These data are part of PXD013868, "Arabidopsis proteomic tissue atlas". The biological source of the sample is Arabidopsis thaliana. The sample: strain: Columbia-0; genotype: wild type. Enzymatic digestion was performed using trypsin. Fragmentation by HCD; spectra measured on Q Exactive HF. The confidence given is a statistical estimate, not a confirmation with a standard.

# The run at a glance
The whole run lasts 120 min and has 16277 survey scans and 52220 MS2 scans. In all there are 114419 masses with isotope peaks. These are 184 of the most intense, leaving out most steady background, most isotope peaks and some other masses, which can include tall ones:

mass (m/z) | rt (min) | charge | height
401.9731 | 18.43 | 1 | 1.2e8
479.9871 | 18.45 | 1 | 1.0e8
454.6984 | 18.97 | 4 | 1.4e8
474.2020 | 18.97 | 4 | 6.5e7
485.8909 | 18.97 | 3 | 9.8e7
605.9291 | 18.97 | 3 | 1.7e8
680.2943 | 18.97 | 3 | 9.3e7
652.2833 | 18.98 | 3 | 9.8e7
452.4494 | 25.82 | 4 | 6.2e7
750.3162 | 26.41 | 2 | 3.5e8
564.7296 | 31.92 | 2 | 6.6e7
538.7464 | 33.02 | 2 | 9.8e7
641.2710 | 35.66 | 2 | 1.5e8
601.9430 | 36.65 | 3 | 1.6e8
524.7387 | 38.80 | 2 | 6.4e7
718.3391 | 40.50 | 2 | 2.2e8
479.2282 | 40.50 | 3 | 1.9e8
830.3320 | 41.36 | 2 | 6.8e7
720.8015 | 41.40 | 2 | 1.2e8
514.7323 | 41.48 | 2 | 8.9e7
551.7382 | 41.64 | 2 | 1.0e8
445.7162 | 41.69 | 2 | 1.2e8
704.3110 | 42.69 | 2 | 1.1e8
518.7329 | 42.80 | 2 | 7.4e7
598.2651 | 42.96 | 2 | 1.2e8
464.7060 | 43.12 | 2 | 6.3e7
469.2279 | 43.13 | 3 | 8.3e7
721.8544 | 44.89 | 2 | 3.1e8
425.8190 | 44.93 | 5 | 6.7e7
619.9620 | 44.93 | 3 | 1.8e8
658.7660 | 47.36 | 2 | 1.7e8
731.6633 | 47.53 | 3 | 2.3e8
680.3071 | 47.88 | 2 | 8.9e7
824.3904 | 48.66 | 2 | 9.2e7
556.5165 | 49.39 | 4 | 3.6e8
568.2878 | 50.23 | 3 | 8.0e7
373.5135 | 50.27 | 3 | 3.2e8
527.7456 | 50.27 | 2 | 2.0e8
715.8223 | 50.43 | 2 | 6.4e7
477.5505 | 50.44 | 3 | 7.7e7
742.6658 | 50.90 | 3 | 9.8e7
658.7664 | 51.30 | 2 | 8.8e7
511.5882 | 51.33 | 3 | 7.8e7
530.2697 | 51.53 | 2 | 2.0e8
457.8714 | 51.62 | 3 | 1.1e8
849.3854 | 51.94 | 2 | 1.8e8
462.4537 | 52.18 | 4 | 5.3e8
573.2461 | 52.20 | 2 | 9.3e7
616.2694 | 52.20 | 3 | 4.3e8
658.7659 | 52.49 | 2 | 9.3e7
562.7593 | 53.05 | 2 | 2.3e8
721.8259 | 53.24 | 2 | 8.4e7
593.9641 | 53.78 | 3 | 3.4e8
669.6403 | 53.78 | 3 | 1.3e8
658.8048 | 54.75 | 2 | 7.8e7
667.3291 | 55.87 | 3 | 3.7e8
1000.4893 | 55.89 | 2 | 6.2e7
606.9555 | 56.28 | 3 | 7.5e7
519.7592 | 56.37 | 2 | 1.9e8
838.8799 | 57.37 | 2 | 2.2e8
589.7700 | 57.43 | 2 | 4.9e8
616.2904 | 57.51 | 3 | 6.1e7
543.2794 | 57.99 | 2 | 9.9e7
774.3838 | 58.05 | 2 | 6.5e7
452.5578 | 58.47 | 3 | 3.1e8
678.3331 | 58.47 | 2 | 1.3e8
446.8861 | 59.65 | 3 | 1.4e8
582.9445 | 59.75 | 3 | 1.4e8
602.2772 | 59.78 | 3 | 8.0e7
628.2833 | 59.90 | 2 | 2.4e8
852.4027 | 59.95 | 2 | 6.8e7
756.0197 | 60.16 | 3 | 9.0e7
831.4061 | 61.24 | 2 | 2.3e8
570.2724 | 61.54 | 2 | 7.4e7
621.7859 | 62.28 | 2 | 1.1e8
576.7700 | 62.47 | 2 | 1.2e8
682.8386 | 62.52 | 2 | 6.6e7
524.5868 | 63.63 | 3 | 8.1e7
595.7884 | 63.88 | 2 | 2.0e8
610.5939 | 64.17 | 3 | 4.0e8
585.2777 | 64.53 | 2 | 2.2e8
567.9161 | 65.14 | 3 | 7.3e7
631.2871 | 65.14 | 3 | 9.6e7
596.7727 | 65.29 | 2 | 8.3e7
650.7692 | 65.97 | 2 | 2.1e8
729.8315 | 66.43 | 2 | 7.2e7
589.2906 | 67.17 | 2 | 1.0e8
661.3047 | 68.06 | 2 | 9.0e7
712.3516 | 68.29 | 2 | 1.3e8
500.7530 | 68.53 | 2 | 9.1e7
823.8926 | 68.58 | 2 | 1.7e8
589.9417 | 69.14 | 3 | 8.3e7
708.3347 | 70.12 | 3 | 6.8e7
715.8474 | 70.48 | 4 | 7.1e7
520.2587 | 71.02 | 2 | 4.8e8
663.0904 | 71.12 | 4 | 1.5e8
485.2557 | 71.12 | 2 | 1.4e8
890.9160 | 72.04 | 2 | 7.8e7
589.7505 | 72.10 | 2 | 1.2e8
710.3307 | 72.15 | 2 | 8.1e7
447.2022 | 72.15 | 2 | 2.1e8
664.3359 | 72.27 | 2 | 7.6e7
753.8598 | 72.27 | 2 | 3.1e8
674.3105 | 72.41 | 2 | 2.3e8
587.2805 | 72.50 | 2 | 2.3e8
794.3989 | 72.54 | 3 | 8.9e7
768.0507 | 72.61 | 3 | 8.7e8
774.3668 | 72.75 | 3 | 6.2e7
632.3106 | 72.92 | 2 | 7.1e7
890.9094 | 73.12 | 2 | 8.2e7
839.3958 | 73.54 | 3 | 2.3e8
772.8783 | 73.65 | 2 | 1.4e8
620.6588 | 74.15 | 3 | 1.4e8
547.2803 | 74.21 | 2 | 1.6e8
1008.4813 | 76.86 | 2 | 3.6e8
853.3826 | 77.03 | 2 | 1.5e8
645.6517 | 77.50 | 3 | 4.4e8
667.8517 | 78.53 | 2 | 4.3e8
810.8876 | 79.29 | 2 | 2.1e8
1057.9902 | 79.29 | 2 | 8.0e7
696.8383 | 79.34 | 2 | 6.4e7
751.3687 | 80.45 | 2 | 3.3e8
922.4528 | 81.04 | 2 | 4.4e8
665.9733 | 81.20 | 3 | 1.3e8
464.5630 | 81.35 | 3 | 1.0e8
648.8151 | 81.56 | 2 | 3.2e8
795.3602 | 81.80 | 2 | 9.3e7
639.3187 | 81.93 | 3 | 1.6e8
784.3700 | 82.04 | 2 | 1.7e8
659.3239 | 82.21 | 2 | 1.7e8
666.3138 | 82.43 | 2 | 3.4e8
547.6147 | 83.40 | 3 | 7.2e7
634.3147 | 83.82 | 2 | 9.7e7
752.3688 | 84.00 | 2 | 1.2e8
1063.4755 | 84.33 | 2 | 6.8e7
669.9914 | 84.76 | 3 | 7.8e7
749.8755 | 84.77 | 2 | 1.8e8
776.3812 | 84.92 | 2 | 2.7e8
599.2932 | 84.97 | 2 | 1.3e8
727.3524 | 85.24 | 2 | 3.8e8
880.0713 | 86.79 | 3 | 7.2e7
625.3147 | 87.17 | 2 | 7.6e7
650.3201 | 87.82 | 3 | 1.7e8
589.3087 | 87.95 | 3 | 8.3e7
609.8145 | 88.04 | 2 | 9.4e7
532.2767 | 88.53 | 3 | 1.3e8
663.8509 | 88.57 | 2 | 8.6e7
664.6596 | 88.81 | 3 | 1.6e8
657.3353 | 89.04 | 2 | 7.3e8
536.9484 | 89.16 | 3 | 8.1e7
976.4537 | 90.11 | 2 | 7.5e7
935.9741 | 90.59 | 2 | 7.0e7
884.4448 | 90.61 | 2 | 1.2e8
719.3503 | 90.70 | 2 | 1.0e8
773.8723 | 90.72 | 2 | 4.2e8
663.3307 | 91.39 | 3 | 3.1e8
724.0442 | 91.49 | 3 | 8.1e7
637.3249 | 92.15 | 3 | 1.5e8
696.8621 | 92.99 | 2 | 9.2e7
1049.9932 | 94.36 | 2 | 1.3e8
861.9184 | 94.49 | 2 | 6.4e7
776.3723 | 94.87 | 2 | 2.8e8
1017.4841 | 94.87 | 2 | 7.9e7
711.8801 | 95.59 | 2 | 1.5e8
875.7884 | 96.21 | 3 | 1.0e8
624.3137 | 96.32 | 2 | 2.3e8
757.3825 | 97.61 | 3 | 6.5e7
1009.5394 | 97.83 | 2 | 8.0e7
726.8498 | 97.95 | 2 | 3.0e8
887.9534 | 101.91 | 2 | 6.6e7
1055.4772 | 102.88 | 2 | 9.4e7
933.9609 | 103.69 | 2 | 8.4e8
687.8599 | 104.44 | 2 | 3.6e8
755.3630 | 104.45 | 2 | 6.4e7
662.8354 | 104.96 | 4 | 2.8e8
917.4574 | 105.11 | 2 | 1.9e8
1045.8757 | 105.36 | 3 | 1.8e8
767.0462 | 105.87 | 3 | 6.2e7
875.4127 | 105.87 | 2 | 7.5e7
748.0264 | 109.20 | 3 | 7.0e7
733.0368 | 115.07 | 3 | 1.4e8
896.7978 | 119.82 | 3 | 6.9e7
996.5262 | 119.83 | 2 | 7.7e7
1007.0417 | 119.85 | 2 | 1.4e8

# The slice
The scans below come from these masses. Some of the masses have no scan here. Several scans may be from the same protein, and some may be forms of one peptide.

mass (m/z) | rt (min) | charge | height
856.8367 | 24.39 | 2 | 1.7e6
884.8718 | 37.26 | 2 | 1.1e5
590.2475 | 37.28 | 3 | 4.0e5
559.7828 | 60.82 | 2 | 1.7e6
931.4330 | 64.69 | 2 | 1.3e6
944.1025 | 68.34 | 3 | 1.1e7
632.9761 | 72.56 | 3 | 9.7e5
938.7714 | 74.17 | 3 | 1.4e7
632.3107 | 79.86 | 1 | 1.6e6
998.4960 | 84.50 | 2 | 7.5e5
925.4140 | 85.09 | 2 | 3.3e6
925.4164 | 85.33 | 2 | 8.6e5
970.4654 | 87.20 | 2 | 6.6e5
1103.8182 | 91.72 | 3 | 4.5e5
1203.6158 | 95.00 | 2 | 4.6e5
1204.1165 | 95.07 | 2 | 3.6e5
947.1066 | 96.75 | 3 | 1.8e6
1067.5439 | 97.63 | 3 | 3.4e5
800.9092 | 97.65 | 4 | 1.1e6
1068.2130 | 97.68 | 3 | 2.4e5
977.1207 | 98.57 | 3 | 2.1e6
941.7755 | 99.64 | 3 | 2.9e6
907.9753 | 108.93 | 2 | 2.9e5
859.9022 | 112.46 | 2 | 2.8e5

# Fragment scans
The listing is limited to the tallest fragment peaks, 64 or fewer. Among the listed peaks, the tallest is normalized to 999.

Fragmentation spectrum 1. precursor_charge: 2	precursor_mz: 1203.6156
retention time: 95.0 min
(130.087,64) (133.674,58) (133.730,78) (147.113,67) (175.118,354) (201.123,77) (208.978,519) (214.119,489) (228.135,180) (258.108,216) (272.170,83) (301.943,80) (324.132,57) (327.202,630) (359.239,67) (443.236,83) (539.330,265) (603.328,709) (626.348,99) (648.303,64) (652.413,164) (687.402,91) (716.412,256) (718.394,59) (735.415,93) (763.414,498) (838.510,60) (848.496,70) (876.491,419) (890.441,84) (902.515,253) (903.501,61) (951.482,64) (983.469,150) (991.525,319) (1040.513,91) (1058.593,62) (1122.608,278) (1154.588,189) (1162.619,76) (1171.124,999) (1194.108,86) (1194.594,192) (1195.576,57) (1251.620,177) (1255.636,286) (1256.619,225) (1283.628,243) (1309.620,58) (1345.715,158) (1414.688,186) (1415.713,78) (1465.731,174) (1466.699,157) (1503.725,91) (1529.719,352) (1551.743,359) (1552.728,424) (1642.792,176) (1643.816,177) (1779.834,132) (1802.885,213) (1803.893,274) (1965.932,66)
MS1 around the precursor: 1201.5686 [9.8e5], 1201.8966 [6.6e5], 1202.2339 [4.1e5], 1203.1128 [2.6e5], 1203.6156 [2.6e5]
Peak assignments:
175.118 y1
359.239 y3
603.328 y5
716.412 y6
902.515 y8
1122.608 y10
1251.620 y11
1414.688 y12
1529.719 y13
1642.792 y14
890.441 y15(2+)
1965.932 y17
983.469 y17(2+)
214.119 b2
327.202 b3
626.348 b6
763.414 b7
876.491 b8
991.525 b9
1154.588 b10
1283.628 b11
1503.725 b13
1802.885 b16
539.330 y5-CH4SO
652.413 y6-CH4SO
838.510 y8-CH4SO
1058.593 y10-CH4SO
1465.731 y13-CH4SO
735.415 a7
848.496 a8
1255.636 a11
1194.108 parent-H2O(2+)
1194.594 parent-NH3(2+)
228.135 int NL
324.132 int GEH
1803.893 b16 M+1
First choice: VNLIGEHIDYEGYSVLPM(ox)AIR as its M+1 isotope
Match confidence: very high
Other possibilities: none
Source protein: Galactokinase (GAL1, Q9SEE5)

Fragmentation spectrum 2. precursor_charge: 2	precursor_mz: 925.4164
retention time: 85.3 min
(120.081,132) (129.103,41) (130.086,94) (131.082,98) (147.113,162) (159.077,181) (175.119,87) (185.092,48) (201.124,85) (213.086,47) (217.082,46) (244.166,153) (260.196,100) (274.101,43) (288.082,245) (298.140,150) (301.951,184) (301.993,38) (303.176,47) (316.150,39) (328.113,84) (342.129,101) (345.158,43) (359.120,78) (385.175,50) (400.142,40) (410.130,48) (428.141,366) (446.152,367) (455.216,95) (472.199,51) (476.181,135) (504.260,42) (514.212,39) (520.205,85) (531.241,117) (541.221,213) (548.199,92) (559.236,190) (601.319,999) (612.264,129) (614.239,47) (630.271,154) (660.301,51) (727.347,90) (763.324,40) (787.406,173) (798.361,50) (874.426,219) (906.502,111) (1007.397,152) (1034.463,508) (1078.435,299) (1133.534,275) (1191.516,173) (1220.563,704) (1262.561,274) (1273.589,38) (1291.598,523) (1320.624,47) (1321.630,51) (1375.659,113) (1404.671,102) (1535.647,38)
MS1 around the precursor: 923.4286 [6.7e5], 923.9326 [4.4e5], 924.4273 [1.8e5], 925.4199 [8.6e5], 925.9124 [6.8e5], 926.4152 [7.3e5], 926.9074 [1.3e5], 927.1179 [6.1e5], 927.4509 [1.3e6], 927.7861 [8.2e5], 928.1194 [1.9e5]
Peak assignments:
147.113 y1
260.196 y2
504.260 y4
601.319 y5
787.406 y6
874.426 y7
1034.463 y8
1133.534 y9
1220.563 y10
1291.598 y11
1404.671 y12
159.077 b2
274.101 b3
446.152 b5
559.236 b6
630.271 b7
129.103 y1-H2O
130.086 y1-NH3
1273.589 y11-H2O
428.141 b5-H2O
541.221 b6-H2O
612.264 b7-H2O
798.361 b9-H2O
131.082 a2
531.241 a6
185.092 int PD-CO
213.086 int PD
288.082 int DGD
342.129 int PDE
359.120 int ADGD
455.216 int PDEI
First choice: SADGDLASVC(cam)SWPDEIK
Match confidence: very high
Other possibilities: none
Source protein: Aspergillus nuclease S1 (AT9943_LOCUS16265, A0A7G2EZ87)

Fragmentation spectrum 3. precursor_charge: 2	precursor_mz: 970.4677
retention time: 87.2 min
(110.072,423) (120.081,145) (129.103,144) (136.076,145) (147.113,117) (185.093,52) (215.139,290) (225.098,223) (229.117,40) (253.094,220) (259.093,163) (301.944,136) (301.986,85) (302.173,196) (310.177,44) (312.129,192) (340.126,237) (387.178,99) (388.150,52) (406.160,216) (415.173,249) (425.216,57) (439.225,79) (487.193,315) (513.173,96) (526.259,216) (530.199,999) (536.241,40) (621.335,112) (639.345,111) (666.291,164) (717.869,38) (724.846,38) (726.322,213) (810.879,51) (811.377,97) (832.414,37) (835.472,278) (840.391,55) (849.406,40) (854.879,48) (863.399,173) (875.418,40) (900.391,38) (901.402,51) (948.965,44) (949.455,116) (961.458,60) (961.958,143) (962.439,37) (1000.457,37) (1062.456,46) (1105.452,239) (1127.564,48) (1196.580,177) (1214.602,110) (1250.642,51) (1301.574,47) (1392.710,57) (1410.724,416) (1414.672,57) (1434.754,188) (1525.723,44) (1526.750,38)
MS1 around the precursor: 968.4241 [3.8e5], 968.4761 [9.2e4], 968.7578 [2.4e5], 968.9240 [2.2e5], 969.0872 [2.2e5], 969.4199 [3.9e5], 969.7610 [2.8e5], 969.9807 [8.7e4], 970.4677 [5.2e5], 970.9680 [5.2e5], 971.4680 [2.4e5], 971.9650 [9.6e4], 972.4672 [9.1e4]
Peak assignments:
215.139 y2
302.173 y3
439.225 y4
526.259 y5
639.345 y6
835.472 y8
1127.564 y10
1214.602 y11
1410.724 y13
875.418 y16(2+)
415.173 b3
530.199 b4
726.322 b6
1105.452 b9
1301.574 b11
1414.672 b12
863.399 b15(2+)
621.335 y6-H2O
1196.580 y11-H2O
1392.710 y13-H2O
810.879 b14-H2O(2+)
387.178 a3
961.458 parent-H2O(2+)
961.958 parent-NH3(2+)
185.093 int SP
225.098 int SH
253.094 int HD
312.129 int SHS
340.126 int SHD
425.216 int ISHS
110.072 imm H
120.081 imm F
136.076 imm Y
811.377 b14-H2O(2+) M+1
First choice: (carb)-FSHDPVSYEPVISHSPV
Match confidence: high
Other possibilities: none
Source protein: Phosphoglycerate mutase family protein (At3g60450, A0A1I9LN21)

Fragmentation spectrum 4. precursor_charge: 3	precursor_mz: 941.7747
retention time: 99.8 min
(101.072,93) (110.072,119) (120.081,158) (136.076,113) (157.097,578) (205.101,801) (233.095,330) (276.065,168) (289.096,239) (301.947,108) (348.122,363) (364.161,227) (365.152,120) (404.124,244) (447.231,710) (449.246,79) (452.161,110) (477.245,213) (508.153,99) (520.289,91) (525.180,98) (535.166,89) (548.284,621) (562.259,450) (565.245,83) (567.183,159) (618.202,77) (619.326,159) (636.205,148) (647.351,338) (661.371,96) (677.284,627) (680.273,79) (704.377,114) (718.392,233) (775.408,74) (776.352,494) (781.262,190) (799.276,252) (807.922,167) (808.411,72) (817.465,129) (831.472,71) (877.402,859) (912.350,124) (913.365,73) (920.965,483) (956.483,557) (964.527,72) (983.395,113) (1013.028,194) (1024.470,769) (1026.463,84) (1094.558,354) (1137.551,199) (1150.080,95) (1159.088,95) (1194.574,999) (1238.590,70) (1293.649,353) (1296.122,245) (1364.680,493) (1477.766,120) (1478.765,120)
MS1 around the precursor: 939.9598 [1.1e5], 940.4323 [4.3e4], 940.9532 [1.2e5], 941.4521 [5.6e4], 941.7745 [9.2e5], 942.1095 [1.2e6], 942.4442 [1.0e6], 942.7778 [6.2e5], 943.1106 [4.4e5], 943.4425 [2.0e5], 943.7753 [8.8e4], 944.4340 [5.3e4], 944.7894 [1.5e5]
Peak assignments:
447.231 y5
562.259 y6
677.284 y7
776.352 y8
877.402 y9
1024.470 y10
1137.551 y11
1194.574 y12
1293.649 y13
1364.680 y14
1477.766 y15
807.922 y16(2+)
920.965 y18(2+)
956.483 y19(2+)
1013.028 y20(2+)
1094.558 y21(2+)
1238.590 y23(2+)
1296.122 y24(2+)
233.095 b2
348.122 b3
508.153 b4
636.205 b5
799.276 b6
912.350 b7
983.395 b8
1150.080 y22-NH3(2+)
618.202 b5-H2O
781.262 b6-H2O
205.101 a2
157.097 int VG
276.065 int DC(cam)
289.096 int C(cam)Q
364.161 int PEH
404.124 int DC(cam)Q
452.161 int C(cam)QY
477.245 int PEHI
535.166 int MDC(cam)Q
548.284 int PEHIA
565.245 int C(cam)QYI
567.183 int DC(cam)QY
647.351 int PEHIAV
101.072 imm Q
110.072 imm H
120.081 imm F
136.076 imm Y
1478.765 y15 M+1
First choice: TMDC(cam)QYIAPEHIAVGLFTVDDGSAGR
Match confidence: very high
Other possibilities: none
Source protein: Chaperone protein ClpD, chloroplastic (CLPD, P42762)

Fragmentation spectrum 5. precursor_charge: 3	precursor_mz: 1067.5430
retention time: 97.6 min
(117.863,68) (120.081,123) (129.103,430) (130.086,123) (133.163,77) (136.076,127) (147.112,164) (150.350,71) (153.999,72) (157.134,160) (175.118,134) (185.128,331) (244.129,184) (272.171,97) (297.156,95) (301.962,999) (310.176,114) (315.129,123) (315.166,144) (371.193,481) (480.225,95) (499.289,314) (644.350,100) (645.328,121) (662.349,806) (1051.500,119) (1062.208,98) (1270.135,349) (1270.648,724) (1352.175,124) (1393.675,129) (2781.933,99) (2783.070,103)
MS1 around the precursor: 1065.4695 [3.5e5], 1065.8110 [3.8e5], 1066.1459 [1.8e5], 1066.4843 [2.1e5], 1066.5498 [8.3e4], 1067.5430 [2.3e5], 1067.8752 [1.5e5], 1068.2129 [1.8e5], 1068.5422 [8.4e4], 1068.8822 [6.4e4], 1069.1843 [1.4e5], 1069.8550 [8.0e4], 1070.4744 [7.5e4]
Peak assignments:
147.112 y1
310.176 y2
645.328 y5
1051.500 y9
1393.675 y13
1270.135 y23(2+)
185.128 b2
371.193 b4
499.289 b5
662.349 b6
129.103 y1-H2O
130.086 y1-NH3
157.134 a2
244.129 int DK
315.166 int ADK
120.081 imm F
136.076 imm Y
First choice: ALADKYPEENLLLVTHGEGVGTTFSTFYK
Match confidence: high
Other possibilities: none
Source protein: Phosphoglycerate mutase family protein (At3g60450, A0A1I9LN21)

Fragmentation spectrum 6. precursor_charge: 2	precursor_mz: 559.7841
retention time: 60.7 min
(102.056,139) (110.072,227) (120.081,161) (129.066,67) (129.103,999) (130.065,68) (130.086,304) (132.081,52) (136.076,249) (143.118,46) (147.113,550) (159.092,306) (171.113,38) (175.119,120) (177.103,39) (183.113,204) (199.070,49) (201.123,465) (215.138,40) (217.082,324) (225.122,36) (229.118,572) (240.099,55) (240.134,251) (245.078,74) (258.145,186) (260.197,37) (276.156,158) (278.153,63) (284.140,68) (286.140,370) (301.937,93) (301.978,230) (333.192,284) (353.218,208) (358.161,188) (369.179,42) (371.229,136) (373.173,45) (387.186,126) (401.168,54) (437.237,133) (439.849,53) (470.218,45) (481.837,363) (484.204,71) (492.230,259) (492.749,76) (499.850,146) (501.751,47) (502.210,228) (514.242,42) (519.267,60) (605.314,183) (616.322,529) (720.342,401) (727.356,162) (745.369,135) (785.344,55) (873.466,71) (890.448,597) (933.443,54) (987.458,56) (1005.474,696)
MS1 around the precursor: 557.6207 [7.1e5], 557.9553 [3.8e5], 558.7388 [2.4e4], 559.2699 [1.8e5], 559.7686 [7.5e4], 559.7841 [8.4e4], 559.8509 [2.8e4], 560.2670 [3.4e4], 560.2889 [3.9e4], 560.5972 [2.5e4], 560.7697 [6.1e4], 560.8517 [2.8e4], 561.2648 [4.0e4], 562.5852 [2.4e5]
Peak assignments:
147.113 y1
276.156 y2
492.230 y4
605.314 y5
720.342 y6
890.448 y8
1005.474 y9
229.118 b2
286.140 b3
129.103 y1-H2O
130.086 y1-NH3
387.186 y3-H2O
987.458 y9-H2O
201.123 a2
258.145 a3
143.118 int GL-CO
171.113 int GL
199.070 int SE-H2O
217.082 int SE
401.168 int DGLD
102.056 imm E
First choice: IDGLDISEEK
Match confidence: very high
Other possibilities: none
Source protein: Folylpolyglutamate synthase (FPGS2, F4J2K2)
Probably mixed in: DEKEPWWK, 2+, precursor 559.27. Ions: b2 245.078, y2 333.192, b3 373.173, y4 616.322, y5 745.369, b6 785.344, y6 873.466

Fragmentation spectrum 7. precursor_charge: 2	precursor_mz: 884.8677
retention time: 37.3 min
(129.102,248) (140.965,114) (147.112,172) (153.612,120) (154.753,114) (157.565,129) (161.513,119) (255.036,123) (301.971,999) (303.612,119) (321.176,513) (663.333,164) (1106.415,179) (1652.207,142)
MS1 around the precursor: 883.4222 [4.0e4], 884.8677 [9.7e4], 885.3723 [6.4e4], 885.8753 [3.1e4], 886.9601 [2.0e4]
Peak assignments:
147.112 y1
321.176 y3
663.333 y6
1106.415 b9
129.102 y1-H2O
First choice: RDELDC(cam)SDDINDSSK
Match confidence: low
Other possibilities: none
Source protein: Phototropic-responsive NPH3 family protein NPY3 (NPY3, Q9FN09), if the peptide is right

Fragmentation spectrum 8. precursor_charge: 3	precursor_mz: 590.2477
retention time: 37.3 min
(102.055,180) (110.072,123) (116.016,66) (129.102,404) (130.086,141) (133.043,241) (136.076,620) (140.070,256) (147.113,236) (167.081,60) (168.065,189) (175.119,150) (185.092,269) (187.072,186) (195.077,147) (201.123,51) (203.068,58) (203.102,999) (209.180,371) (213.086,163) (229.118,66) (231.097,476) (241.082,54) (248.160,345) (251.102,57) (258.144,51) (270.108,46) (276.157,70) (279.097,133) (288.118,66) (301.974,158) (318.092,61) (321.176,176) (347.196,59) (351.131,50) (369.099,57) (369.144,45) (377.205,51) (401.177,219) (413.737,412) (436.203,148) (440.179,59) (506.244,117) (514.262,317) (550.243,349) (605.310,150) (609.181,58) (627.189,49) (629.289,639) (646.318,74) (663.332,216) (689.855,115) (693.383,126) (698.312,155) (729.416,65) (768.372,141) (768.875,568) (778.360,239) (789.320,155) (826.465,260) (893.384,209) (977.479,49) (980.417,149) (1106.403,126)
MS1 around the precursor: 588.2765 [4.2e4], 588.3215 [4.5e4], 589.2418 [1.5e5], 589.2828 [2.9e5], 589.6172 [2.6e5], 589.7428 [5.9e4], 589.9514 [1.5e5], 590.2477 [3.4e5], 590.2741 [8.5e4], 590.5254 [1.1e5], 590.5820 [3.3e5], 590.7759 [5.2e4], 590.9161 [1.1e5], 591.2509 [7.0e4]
Peak assignments:
147.113 y1
321.176 y3
436.203 y4
550.243 y5
663.332 y6
778.360 y7
893.384 y8
980.417 y9
401.177 b3
514.262 b4
629.289 b5
789.320 b6
1106.403 b9
129.102 y1-H2O
130.086 y1-NH3
318.092 int SDD
102.055 imm E
133.043 imm C(cam)
First choice: RDELDC(cam)SDDINDSSK
Match confidence: very high
Other possibilities: none
Source protein: Phototropic-responsive NPH3 family protein NPY3 (NPY3, Q9FN09)

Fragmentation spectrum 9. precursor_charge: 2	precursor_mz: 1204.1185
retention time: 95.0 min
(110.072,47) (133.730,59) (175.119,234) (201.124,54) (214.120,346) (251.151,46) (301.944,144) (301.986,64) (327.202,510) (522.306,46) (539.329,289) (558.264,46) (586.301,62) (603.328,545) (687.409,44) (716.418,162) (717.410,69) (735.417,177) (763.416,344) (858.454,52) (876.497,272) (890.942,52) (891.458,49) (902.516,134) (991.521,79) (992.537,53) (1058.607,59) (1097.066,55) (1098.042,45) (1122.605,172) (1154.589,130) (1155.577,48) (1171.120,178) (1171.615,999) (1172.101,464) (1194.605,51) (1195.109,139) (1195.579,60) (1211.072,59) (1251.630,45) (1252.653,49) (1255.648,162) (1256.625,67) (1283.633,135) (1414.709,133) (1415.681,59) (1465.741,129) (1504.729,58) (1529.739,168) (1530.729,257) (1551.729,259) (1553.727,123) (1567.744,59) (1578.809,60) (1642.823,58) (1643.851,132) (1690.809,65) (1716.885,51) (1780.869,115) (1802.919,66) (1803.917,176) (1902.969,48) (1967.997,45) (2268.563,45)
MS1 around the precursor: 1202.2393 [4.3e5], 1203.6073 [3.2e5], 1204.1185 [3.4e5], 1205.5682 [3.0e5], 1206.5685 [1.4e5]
Peak assignments:
175.119 y1
603.328 y5
716.418 y6
902.516 y8
1122.605 y10
1414.709 y12
1529.739 y13
1642.823 y14
214.120 b2
327.202 b3
763.416 b7
876.497 b8
991.521 b9
1154.589 b10
1283.633 b11
1802.919 b16
539.329 y5-CH4SO
586.301 y5-NH3
1058.607 y10-CH4SO
1465.741 y13-CH4SO
735.417 a7
1171.120 parent-CH4SO(2+)
1194.605 parent-NH3(2+)
251.151 int HI
110.072 imm H
1171.615 parent-CH4SO(2+) M+1
1195.109 parent-NH3(2+) M+1
1803.917 b16 M+1
First choice: VNLIGEHIDYEGYSVLPM(ox)AIR as its M+2 isotope
Match confidence: very high
Other possibilities: none
Source protein: Galactokinase (GAL1, Q9SEE5)

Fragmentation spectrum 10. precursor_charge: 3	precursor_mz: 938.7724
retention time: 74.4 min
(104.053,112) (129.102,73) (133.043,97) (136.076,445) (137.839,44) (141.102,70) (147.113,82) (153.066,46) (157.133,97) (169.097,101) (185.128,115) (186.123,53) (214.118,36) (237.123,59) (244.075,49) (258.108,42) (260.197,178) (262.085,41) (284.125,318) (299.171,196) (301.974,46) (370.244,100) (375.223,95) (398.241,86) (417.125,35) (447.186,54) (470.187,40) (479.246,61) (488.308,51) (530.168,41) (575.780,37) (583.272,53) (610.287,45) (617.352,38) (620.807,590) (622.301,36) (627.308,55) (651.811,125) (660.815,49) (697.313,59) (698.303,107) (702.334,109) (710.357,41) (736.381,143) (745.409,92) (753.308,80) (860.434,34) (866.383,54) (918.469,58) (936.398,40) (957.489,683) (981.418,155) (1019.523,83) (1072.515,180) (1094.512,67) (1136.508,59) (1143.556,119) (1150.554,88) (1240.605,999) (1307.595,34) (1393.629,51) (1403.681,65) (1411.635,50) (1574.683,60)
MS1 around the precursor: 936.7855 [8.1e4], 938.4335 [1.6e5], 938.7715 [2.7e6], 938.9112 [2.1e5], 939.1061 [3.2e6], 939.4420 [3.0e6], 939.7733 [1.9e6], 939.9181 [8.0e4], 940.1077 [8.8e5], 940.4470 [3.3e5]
Peak assignments:
147.113 y1
260.197 y2
375.223 y3
488.308 y4
617.352 y5
745.409 y6
860.434 y7
957.489 y8
479.246 y8(2+)
1072.515 y9
1143.556 y10
1240.605 y11
620.807 y11(2+)
1403.681 y12
702.334 y12(2+)
1094.512 y18(2+)
185.128 b2
299.171 b3
398.241 b4
627.308 b6
918.469 b8
1019.523 b9
1150.554 b10
575.780 b10(2+)
1411.635 b12
1574.683 b13
129.102 y1-H2O
610.287 b6-NH3
1393.629 b12-H2O
697.313 b12-H2O(2+)
157.133 a2
370.244 a4
141.102 int PA-CO
169.097 int PA
186.123 int NV-CO
214.118 int NV
244.075 int C(cam)T-H2O
258.108 int QE
262.085 int C(cam)T
284.125 int PAD
447.186 int YPAD
470.187 int PDQE
583.272 int PDQEI
698.303 int PDQEID
104.053 imm M
133.043 imm C(cam)
136.076 imm Y
First choice: IANVNDKYTMC(cam)TYPADPDQEIDLK
Match confidence: very high
Other possibilities: none
Source protein: Galactokinase (GAL1, Q9SEE5)

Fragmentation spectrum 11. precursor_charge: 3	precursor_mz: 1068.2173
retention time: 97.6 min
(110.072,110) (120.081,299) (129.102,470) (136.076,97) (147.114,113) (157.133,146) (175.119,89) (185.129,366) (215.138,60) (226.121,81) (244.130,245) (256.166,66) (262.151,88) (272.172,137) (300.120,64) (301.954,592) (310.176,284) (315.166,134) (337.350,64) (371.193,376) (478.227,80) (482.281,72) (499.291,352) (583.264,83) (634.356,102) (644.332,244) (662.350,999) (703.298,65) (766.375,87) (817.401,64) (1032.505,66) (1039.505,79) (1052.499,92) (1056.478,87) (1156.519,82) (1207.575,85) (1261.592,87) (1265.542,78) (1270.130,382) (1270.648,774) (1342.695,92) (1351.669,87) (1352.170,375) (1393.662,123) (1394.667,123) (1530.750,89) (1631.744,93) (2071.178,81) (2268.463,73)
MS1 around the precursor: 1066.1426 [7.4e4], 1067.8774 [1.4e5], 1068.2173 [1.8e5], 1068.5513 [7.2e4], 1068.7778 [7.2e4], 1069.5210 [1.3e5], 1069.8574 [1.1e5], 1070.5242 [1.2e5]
Peak assignments:
147.114 y1
310.176 y2
1393.662 y13
1270.130 y23(2+)
1351.669 y24(2+)
185.129 b2
256.166 b3
371.193 b4
499.291 b5
662.350 b6
129.102 y1-H2O
644.332 b6-H2O
157.133 a2
634.356 a6
244.130 int DK
315.166 int ADK
478.227 int ADKY
110.072 imm H
120.081 imm F
136.076 imm Y
1352.170 y24(2+) M+1
1394.667 y13 M+1
First choice: ALADKYPEENLLLVTHGEGVGTTFSTFYK as its M+2 isotope
Match confidence: high
Other possibilities: none
Source protein: Phosphoglycerate mutase family protein (At3g60450, A0A1I9LN21)

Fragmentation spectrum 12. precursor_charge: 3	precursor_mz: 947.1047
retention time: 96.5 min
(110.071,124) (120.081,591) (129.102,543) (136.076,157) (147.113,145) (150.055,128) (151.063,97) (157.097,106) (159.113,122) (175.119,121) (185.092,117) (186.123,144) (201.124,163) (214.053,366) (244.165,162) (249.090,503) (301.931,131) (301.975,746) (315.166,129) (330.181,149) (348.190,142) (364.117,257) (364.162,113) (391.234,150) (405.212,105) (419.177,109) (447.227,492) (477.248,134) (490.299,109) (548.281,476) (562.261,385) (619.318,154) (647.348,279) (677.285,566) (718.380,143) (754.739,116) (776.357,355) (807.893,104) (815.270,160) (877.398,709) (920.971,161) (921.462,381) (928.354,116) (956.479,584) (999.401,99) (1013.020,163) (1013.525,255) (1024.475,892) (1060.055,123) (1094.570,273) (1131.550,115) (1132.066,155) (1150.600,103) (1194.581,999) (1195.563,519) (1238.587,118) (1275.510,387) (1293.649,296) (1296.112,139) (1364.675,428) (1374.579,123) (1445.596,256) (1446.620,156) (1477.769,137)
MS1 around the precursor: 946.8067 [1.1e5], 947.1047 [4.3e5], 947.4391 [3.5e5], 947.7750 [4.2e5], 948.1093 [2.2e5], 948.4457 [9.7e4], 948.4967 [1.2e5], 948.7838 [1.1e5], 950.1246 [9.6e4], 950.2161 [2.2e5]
Against scan 4, the neutral mass is about 15.99 Da heavier. Shared peaks include that scan's y14, y15, y18(2+), y19(2+), y20(2+), y21(2+), y23(2+) and y24(2+). Moved by the same mass: scan 4's b2 to 249.090, b3 to 364.117, b6 to 815.270, b7 to 928.354, b8 to 999.401.
Peak assignments:
175.119 y1
447.227 y5
562.261 y6
677.285 y7
776.357 y8
877.398 y9
1024.475 y10
1194.581 y12
1293.649 y13
1364.675 y14
1477.769 y15
920.971 y18(2+)
956.479 y19(2+)
1013.020 y20(2+)
1094.570 y21(2+)
1238.587 y23(2+)
1296.112 y24(2+)
249.090 b2
364.117 b3
815.270 b6
928.354 b7
999.401 b8
185.092 b2-CH4SO
129.102 int VG-CO
157.097 int VG
201.124 int TV
348.190 int YIA
364.162 int PEH
405.212 int QYI
477.248 int PEHI
548.281 int PEHIA
647.348 int PEHIAV
110.071 imm H
120.081 imm F
136.076 imm Y
1013.525 y20(2+) M+1
First choice: TM(ox)DC(cam)QYIAPEHIAVGLFTVDDGSAGR
Match confidence: very high
Other possibilities: none
Source protein: Chaperone protein ClpD, chloroplastic (CLPD, P42762)

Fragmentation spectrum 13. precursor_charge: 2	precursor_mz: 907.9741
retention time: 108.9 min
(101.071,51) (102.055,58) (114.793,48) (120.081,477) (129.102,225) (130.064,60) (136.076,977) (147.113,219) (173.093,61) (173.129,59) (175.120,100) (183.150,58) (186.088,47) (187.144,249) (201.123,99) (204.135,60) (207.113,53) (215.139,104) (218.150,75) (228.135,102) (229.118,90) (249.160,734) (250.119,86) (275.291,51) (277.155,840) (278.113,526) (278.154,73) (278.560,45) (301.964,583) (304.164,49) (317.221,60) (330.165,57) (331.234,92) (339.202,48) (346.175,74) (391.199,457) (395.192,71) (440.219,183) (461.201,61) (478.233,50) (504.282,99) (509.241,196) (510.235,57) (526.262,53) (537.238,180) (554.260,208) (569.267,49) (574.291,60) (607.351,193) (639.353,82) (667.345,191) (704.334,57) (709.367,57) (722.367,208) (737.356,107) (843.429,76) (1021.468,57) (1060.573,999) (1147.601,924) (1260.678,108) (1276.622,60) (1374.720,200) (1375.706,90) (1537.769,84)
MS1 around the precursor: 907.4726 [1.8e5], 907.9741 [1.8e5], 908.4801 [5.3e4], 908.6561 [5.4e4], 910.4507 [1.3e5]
Peak assignments:
147.113 y1
218.150 y2
331.234 y3
607.351 y5
722.367 y6
1060.573 y9
1147.601 y10
1260.678 y11
1374.720 y12
1537.769 y13
277.155 b2
440.219 b3
554.260 b4
667.345 b5
129.102 y1-H2O
201.123 y2-NH3
537.238 b4-NH3
737.356 b6-NH3
249.160 a2
526.262 a4
639.353 a5
228.135 int NL
250.119 int YN-CO
278.113 int YN
339.202 int PLQ
391.199 int LYN
504.282 int LYNL
101.071 imm Q
102.055 imm E
120.081 imm F
136.076 imm Y
First choice: YLYNLSPLQDFELAK as its M+1 isotope
Match confidence: very high
Other possibilities: none
Source protein: Methylesterase 7 (MES7, O80472)

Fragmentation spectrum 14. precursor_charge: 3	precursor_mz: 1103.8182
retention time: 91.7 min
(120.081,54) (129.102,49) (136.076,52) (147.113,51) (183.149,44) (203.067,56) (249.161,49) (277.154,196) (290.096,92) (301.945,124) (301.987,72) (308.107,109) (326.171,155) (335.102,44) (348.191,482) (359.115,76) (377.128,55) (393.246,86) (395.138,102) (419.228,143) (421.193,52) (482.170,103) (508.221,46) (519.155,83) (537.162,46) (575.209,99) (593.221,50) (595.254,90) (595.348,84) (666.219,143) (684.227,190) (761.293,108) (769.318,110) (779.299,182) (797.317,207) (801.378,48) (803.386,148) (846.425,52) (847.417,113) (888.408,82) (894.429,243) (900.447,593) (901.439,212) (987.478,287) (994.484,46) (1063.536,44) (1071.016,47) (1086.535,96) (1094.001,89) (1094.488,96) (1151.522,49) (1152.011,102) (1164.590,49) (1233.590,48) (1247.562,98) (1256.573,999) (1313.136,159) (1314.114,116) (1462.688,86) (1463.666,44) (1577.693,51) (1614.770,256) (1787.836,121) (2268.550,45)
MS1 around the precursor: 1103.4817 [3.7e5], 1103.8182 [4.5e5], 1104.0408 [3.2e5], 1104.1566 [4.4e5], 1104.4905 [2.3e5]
Peak assignments:
147.113 y1
393.246 y3
595.348 y5
1063.536 y9
1164.590 y10
1094.001 y19(2+)
1151.522 y20(2+)
1256.573 y22(2+)
1313.136 y23(2+)
203.067 b2
290.096 b3
377.128 b4
537.162 b5
684.227 b6
797.317 b7
129.102 y1-H2O
803.386 y14-NH3(2+)
1247.562 y22-H2O(2+)
359.115 b4-H2O
519.155 b5-H2O
666.219 b6-H2O
779.299 b7-H2O
769.318 a7
326.171 int PLD
335.102 int SSC(cam)
348.191 int TFV
395.138 int SC(cam)F
421.193 int C(cam)FL
482.170 int SSC(cam)F
508.221 int SC(cam)FL
120.081 imm F
First choice: SDSSC(cam)FLPLDFENSSQDSQTHTTETTFVK as its M+1 isotope
Match confidence: high
Other possibilities: none
Source protein: Isoamylase 2, chloroplastic (ISA2, Q8L735)

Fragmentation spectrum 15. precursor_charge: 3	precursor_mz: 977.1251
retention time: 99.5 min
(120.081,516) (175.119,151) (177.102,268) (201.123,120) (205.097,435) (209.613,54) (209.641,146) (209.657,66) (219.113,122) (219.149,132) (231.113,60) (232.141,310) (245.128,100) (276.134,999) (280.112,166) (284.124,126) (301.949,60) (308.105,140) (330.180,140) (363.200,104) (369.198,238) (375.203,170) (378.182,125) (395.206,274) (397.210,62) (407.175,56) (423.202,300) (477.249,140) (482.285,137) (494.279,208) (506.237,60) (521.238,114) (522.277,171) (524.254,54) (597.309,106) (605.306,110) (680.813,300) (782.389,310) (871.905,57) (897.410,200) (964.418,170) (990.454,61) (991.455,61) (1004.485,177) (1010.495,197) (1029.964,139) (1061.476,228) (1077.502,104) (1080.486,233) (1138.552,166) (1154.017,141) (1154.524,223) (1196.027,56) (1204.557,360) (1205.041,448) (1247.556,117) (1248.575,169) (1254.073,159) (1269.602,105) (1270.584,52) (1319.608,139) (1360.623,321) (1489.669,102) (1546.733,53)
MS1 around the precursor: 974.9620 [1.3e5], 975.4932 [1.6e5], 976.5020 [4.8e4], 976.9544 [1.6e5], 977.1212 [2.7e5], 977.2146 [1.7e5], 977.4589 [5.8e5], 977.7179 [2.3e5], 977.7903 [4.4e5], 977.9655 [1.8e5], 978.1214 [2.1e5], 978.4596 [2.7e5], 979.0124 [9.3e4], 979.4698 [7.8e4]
Peak assignments:
175.119 y1
232.141 y2
369.198 y3
482.285 y4
597.309 y5
782.389 y7
897.410 y8
1010.495 y9
1138.552 y10
1269.602 y11
1029.964 y19(2+)
1080.486 y20(2+)
1154.017 y21(2+)
1204.557 y22(2+)
1254.073 y23(2+)
205.097 b2
276.134 b3
423.202 b4
522.277 b5
1196.027 y22-NH3(2+)
605.306 b6-H2O
177.102 a2
395.206 a4
494.279 a5
201.123 int VT
219.113 int FA
120.081 imm F
1154.524 y21(2+) M+1
First choice: GFAFVTFTSTEEASNAMQLDGQDLHGR
Match confidence: high
Other possibilities: none
Source protein: Glycine-rich RNA-binding protein 5, mitochondrial (RBG5, Q9C909)

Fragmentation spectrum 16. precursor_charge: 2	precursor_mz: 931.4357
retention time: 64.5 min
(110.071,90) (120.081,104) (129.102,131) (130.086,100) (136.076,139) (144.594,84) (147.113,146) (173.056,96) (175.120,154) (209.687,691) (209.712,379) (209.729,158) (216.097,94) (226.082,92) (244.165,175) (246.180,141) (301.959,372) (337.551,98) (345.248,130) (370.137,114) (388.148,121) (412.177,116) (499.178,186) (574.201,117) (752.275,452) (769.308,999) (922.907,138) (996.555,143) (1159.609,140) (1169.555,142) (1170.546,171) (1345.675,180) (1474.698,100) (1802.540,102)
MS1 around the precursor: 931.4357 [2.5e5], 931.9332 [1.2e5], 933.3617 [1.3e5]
Peak assignments:
147.113 y1
246.180 y2
345.248 y3
996.555 y9
1159.609 y10
1345.675 y12
1474.698 y13
173.056 b1
388.148 b3
574.201 b5
129.102 y1-H2O
130.086 y1-NH3
370.137 b3-H2O
499.178 b4-H2O
922.907 parent-NH3(2+)
110.071 imm H
136.076 imm Y
First choice: (carb)-ENTEGEYSGLEHQVVK
Match confidence: moderate
Other possibilities: none
Source protein: Isocitrate dehydrogenase [NAD] catalytic subunit 6, mitochondrial (IDH6, Q8LG77), if the peptide is right

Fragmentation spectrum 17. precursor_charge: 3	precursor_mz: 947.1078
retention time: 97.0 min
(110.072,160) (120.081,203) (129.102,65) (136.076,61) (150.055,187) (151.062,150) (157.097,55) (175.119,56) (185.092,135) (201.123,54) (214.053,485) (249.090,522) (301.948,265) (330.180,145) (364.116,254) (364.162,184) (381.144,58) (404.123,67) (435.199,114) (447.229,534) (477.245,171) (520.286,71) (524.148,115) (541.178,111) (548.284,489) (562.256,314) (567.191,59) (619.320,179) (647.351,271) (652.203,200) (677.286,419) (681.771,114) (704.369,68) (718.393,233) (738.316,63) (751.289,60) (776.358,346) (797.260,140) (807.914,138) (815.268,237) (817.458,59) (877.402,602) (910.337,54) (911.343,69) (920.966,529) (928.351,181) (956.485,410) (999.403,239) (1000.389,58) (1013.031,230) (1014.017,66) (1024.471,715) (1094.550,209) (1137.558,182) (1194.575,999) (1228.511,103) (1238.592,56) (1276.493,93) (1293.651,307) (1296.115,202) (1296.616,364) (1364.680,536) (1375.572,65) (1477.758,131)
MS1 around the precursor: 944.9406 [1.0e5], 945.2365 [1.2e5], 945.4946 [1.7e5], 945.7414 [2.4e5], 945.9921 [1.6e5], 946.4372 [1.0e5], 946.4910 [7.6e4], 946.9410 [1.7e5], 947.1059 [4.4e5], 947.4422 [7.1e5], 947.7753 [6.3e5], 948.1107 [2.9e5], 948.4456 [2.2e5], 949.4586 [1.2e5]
The same precursor as scan 12. The peaks in common include scan 12's y14, y15, y18(2+), y19(2+), y20(2+), y21(2+), y23(2+) and y24(2+).
Peak assignments:
175.119 y1
447.229 y5
562.256 y6
677.286 y7
776.358 y8
877.402 y9
1024.471 y10
1137.558 y11
1194.575 y12
1293.651 y13
1364.680 y14
1477.758 y15
807.914 y16(2+)
920.966 y18(2+)
956.485 y19(2+)
1013.031 y20(2+)
1094.550 y21(2+)
1238.592 y23(2+)
1296.115 y24(2+)
249.090 b2
364.116 b3
524.148 b4
652.203 b5
815.268 b6
928.351 b7
999.403 b8
681.771 b11(2+)
738.316 b12(2+)
185.092 b2-CH4SO
797.260 b6-H2O
910.337 b7-H2O
911.343 b7-NH3
129.102 int VG-CO
157.097 int VG
201.123 int TV
364.162 int PEH
404.123 int DC(cam)Q
435.199 int APEH
477.245 int PEHI
548.284 int PEHIA
567.191 int DC(cam)QY
647.351 int PEHIAV
110.072 imm H
120.081 imm F
136.076 imm Y
1296.616 y24(2+) M+1
First choice: TM(ox)DC(cam)QYIAPEHIAVGLFTVDDGSAGR
Match confidence: very high
Other possibilities: none
Source protein: Chaperone protein ClpD, chloroplastic (CLPD, P42762)

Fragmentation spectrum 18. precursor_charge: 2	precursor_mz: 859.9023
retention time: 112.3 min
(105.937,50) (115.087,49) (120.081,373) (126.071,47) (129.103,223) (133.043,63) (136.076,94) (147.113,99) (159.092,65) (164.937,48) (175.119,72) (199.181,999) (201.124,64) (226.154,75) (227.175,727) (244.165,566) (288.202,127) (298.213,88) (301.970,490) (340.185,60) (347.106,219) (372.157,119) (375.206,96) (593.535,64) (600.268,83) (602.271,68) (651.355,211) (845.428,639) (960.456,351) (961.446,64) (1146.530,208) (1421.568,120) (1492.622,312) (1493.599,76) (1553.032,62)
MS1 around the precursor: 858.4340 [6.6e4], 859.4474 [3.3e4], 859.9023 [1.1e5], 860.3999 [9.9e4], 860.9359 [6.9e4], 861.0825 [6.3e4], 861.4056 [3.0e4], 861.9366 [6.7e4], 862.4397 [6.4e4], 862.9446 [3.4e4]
Peak assignments:
147.113 y1
244.165 y2
375.206 y3
845.428 y7
960.456 y8
1146.530 y9
1492.622 y12
227.175 b2
298.213 b3
129.103 y1-H2O
226.154 y2-H2O
199.181 a2
340.185 int PLE
602.271 int PLEMM
133.043 imm C(cam)
159.092 imm W
First choice: LIADC(cam)WDPLEMMPK
Match confidence: very high
Other possibilities: none
Source protein: Isoamylase 2, chloroplastic (ISA2, Q8L735)

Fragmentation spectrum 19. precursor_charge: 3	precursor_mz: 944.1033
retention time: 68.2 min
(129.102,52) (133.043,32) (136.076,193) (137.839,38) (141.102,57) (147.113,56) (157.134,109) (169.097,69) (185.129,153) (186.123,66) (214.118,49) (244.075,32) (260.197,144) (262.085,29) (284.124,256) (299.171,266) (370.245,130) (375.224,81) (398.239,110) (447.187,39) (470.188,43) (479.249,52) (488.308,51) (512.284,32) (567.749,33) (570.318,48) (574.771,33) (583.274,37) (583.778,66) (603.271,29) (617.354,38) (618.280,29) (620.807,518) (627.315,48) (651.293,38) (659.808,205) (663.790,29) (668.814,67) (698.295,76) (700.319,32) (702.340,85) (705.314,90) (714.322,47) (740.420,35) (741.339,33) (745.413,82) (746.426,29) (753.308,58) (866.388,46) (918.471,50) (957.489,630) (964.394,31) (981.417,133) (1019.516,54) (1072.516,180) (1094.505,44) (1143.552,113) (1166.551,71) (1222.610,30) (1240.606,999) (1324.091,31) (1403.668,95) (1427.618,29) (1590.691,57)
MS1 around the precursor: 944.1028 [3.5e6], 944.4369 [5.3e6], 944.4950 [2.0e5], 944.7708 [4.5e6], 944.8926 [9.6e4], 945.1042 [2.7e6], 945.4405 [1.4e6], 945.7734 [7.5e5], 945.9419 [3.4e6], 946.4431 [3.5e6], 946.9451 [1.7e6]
Relative to scan 10, this peptide measures about 15.99 Da heavier. The peaks in common include scan 10's y8, y8(2+), y9, y10, y11, y11(2+), y12 and y12(2+). Shifted by that mass, divided by the ion's charge: scan 10's b10 to 1166.551, b10(2+) to 583.778, b12 to 1427.618, b13 to 1590.691.
Peak assignments:
147.113 y1
260.197 y2
375.224 y3
488.308 y4
617.354 y5
745.413 y6
957.489 y8
479.249 y8(2+)
1072.516 y9
1143.552 y10
1240.606 y11
620.807 y11(2+)
1403.668 y12
702.340 y12(2+)
185.129 b2
299.171 b3
398.239 b4
512.284 b5
627.315 b6
918.471 b8
1019.516 b9
1166.551 b10
583.778 b10(2+)
663.790 b11(2+)
1427.618 b12
714.322 b12(2+)
1590.691 b13
129.102 y1-H2O
574.771 b10-H2O(2+)
705.314 b12-H2O(2+)
157.134 a2
370.245 a4
141.102 int PA-CO
169.097 int PA
186.123 int NV-CO
214.118 int NV
244.075 int C(cam)T-H2O
262.085 int C(cam)T
284.124 int PAD
447.187 int YPAD
470.188 int PDQE
583.274 int PDQEI
698.295 int PDQEID
133.043 imm C(cam)
136.076 imm Y
First choice: IANVNDKYTM(ox)C(cam)TYPADPDQEIDLK
Match confidence: very high
Other possibilities: none
Source protein: Galactokinase (GAL1, Q9SEE5)

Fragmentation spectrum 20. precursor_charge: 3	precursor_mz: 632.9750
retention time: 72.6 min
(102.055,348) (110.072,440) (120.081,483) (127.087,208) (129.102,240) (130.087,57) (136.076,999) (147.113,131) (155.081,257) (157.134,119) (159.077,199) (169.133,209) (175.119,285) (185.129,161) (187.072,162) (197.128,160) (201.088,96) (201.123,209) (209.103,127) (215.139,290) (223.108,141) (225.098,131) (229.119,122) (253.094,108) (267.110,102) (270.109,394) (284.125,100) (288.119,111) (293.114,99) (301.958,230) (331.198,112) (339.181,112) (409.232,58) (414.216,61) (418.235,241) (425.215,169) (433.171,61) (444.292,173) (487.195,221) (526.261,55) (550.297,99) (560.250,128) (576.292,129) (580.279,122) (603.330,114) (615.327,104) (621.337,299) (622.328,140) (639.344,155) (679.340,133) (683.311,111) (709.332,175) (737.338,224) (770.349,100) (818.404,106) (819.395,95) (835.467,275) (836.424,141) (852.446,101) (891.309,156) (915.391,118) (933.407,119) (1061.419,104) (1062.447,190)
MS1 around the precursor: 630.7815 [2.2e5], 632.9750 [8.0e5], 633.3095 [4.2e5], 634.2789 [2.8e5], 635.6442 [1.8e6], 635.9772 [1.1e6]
Against scan 3, the neutral mass is about 43.02 Da lighter. The peaks in common include scan 3's y2, y5, y6 and y8. Moved by the same mass: that scan's b6 to 683.311, b9 to 1062.447.
Peak assignments:
215.139 y2
526.261 y5
639.344 y6
835.467 y8
418.235 y8(2+)
487.195 b4
683.311 b6
770.349 b7
933.407 b8
1062.447 b9
197.128 y2-H2O
621.337 y6-H2O
409.232 y8-H2O(2+)
915.391 b8-H2O
425.215 int ISHS
102.055 imm E
110.072 imm H
120.081 imm F
136.076 imm Y
First choice: FSHDPVSYEPVISHSPV
Match confidence: very high
Other possibilities: none
Source protein: Phosphoglycerate mutase family protein (At3g60450, A0A1I9LN21)

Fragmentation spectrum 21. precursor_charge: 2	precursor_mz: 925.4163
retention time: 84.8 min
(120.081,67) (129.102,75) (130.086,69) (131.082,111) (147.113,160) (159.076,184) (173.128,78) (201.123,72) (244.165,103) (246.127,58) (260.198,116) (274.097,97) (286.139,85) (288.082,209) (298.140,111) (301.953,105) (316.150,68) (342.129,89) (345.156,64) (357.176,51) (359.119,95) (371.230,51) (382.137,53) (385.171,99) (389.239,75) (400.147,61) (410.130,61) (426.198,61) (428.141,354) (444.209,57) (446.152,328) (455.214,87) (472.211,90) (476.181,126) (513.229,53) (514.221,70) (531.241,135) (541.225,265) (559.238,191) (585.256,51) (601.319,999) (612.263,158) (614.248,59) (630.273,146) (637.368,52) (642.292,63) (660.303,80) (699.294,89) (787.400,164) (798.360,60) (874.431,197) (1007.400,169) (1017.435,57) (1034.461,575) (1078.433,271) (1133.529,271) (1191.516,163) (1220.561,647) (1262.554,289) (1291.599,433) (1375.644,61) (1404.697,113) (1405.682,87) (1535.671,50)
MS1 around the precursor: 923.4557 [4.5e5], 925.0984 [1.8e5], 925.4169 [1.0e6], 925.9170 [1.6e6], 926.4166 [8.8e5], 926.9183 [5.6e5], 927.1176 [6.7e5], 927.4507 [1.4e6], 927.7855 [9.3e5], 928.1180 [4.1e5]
Same precursor as scan 2. The peaks in common include that scan's y2, y5, y6, y7, y8, y9, y10 and y11.
Peak assignments:
147.113 y1
260.198 y2
389.239 y3
601.319 y5
787.400 y6
874.431 y7
1034.461 y8
1133.529 y9
1220.561 y10
1291.599 y11
159.076 b2
446.152 b5
559.238 b6
630.273 b7
129.102 y1-H2O
130.086 y1-NH3
371.230 y3-H2O
1017.435 y8-NH3
428.141 b5-H2O
541.225 b6-H2O
612.263 b7-H2O
699.294 b8-H2O
798.360 b9-H2O
131.082 a2
531.241 a6
286.139 int GDL
288.082 int DGD
342.129 int PDE
357.176 int GDLA
359.119 int ADGD
455.214 int PDEI
First choice: SADGDLASVC(cam)SWPDEIK
Match confidence: very high
Other possibilities: none
Source protein: Aspergillus nuclease S1 (AT9943_LOCUS16265, A0A7G2EZ87)

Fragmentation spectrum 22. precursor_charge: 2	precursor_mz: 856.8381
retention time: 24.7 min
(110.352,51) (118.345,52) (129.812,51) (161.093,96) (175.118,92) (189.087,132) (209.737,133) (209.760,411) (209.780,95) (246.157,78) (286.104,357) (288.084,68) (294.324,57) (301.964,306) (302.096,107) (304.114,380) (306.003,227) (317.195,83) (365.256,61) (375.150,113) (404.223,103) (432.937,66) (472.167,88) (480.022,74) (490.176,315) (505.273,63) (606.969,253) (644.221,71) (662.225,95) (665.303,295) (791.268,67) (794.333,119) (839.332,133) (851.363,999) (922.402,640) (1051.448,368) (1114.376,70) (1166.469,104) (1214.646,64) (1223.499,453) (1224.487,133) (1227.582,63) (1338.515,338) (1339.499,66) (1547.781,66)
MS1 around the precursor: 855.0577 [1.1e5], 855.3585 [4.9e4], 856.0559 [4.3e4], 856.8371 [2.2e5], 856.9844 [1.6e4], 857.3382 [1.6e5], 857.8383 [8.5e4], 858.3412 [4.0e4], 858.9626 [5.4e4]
Peak assignments:
175.118 y1
246.157 y2
317.195 y3
404.223 y4
505.273 y5
665.303 y6
794.333 y7
851.363 y8
922.402 y9
1051.448 y10
1166.469 y11
1223.499 y12
1338.515 y13
189.087 b2
304.114 b3
375.150 b4
490.176 b5
662.225 b7
791.268 b8
286.104 b3-H2O
472.167 b5-H2O
644.221 b7-H2O
161.093 a2
288.084 int DGD
302.096 int DAD
First choice: TSDADGDEAGEC(cam)TSAAR
Match confidence: very high
Other possibilities: none
Source protein: Uncharacterized protein (C24_LOCUS15019, A0A5S9XIU0)

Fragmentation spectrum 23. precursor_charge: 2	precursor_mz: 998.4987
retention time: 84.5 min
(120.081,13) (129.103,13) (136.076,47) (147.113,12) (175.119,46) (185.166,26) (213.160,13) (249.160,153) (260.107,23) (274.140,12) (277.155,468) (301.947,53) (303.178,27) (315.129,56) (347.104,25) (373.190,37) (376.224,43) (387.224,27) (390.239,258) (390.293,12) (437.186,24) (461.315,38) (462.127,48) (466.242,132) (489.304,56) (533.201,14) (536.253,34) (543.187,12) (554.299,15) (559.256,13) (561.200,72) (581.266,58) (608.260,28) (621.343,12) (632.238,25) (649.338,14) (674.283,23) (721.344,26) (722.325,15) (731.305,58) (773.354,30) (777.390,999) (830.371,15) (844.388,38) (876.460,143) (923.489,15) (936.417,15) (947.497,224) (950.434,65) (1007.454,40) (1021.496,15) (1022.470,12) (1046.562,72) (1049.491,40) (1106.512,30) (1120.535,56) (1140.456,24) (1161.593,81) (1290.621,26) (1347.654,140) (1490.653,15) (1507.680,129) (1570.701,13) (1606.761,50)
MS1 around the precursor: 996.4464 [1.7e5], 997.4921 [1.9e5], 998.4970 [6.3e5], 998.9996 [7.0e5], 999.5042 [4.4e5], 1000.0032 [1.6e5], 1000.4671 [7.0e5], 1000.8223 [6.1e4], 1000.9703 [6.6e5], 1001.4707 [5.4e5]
Peak assignments:
175.119 y1
303.178 y2
466.242 y3
581.266 y4
777.390 y6
876.460 y7
947.497 y8
1046.562 y9
1161.593 y10
1290.621 y11
1347.654 y12
1507.680 y13
1606.761 y14
277.155 b2
390.239 b3
489.304 b4
649.338 b5
950.434 b8
1049.491 b9
1120.535 b10
1490.653 y13-NH3
249.160 a2
461.315 a4
621.343 a5
1021.496 a9
185.166 int IV-CO
213.160 int IV
260.107 int VC(cam)
347.104 int C(cam)GE
373.190 int IVC(cam)
376.224 int YIV
462.127 int C(cam)GED
536.253 int YIVC(cam)
136.076 imm Y
First choice: IYIVC(cam)GEDVAVPVDYQR
Match confidence: very high
Other possibilities: none
Source protein: Methylesterase 7 (MES7, O80472)

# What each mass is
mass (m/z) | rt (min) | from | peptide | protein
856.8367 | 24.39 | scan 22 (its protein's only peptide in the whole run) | TSDADGDEAGEC(cam)TSAAR | Uncharacterized protein (A0A5S9XIU0) (rests on one peptide)
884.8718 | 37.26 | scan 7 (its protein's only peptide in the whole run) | RDELDC(cam)SDDINDSSK (uncertain) | NPY3, if the peptide is right (rests on one peptide)
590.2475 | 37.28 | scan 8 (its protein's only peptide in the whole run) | RDELDC(cam)SDDINDSSK | NPY3 (rests on one peptide)
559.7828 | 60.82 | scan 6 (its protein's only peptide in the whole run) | IDGLDISEEK | FPGS2 (rests on one peptide)
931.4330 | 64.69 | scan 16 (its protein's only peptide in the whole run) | (carb)-ENTEGEYSGLEHQVVK (uncertain) | IDH6, if the peptide is right (rests on one peptide)
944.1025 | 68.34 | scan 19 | IANVNDKYTM(ox)C(cam)TYPADPDQEIDLK | GAL1
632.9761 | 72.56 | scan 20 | FSHDPVSYEPVISHSPV | Phosphoglycerate mutase family protein (A0A1I9LN21)
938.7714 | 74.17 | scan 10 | IANVNDKYTMC(cam)TYPADPDQEIDLK | GAL1
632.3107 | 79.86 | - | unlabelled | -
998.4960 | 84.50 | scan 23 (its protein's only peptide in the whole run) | IYIVC(cam)GEDVAVPVDYQR | MES7 (rests on one peptide)
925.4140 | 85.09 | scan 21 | SADGDLASVC(cam)SWPDEIK | Aspergillus nuclease S1 (A0A7G2EZ87)
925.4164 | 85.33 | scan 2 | SADGDLASVC(cam)SWPDEIK | Aspergillus nuclease S1 (A0A7G2EZ87)
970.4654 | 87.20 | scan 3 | (carb)-FSHDPVSYEPVISHSPV | Phosphoglycerate mutase family protein (A0A1I9LN21)
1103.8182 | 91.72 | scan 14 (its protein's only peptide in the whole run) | SDSSC(cam)FLPLDFENSSQDSQTHTTETTFVK as its M+1 isotope | ISA2 (rests on one peptide)
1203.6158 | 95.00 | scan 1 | VNLIGEHIDYEGYSVLPM(ox)AIR as its M+1 isotope | GAL1
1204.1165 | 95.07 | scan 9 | VNLIGEHIDYEGYSVLPM(ox)AIR as its M+2 isotope | GAL1
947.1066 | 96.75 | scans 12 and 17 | TM(ox)DC(cam)QYIAPEHIAVGLFTVDDGSAGR | CLPD
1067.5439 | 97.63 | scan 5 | ALADKYPEENLLLVTHGEGVGTTFSTFYK | Phosphoglycerate mutase family protein (A0A1I9LN21)
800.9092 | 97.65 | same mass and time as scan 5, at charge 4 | ALADKYPEENLLLVTHGEGVGTTFSTFYK | Phosphoglycerate mutase family protein (A0A1I9LN21)
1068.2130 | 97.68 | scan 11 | ALADKYPEENLLLVTHGEGVGTTFSTFYK as its M+2 isotope | Phosphoglycerate mutase family protein (A0A1I9LN21)
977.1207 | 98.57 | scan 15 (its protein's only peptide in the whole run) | GFAFVTFTSTEEASNAMQLDGQDLHGR | RBG5 (rests on one peptide)
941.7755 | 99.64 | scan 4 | TMDC(cam)QYIAPEHIAVGLFTVDDGSAGR | CLPD
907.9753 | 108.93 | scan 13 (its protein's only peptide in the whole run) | YLYNLSPLQDFELAK as its M+1 isotope | MES7 (rests on one peptide)
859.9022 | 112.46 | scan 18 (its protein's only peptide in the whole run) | LIADC(cam)WDPLEMMPK | ISA2 (rests on one peptide)

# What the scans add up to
- Scans 1, 9, 10 and 19: 2 peptides of Galactokinase (GAL1, Q9SEE5). These scans cover residues 57-77 and 95-118 of its 496 residues.
- Scans 3, 5, 11 and 20: 2 peptides of Phosphoglycerate mutase family protein (At3g60450, A0A1I9LN21). These scans cover residues 218-246 and 290-306 of its 306 residues.
- Scans 13 and 23: 2 peptides of Methylesterase 7 (MES7, O80472). These scans cover residues 159-173 and 203-219 of its 260 residues.
- Scans 14 and 18: 2 peptides of Isoamylase 2, chloroplastic (ISA2, Q8L735). These scans cover residues 147-175 and 564-577 of its 882 residues.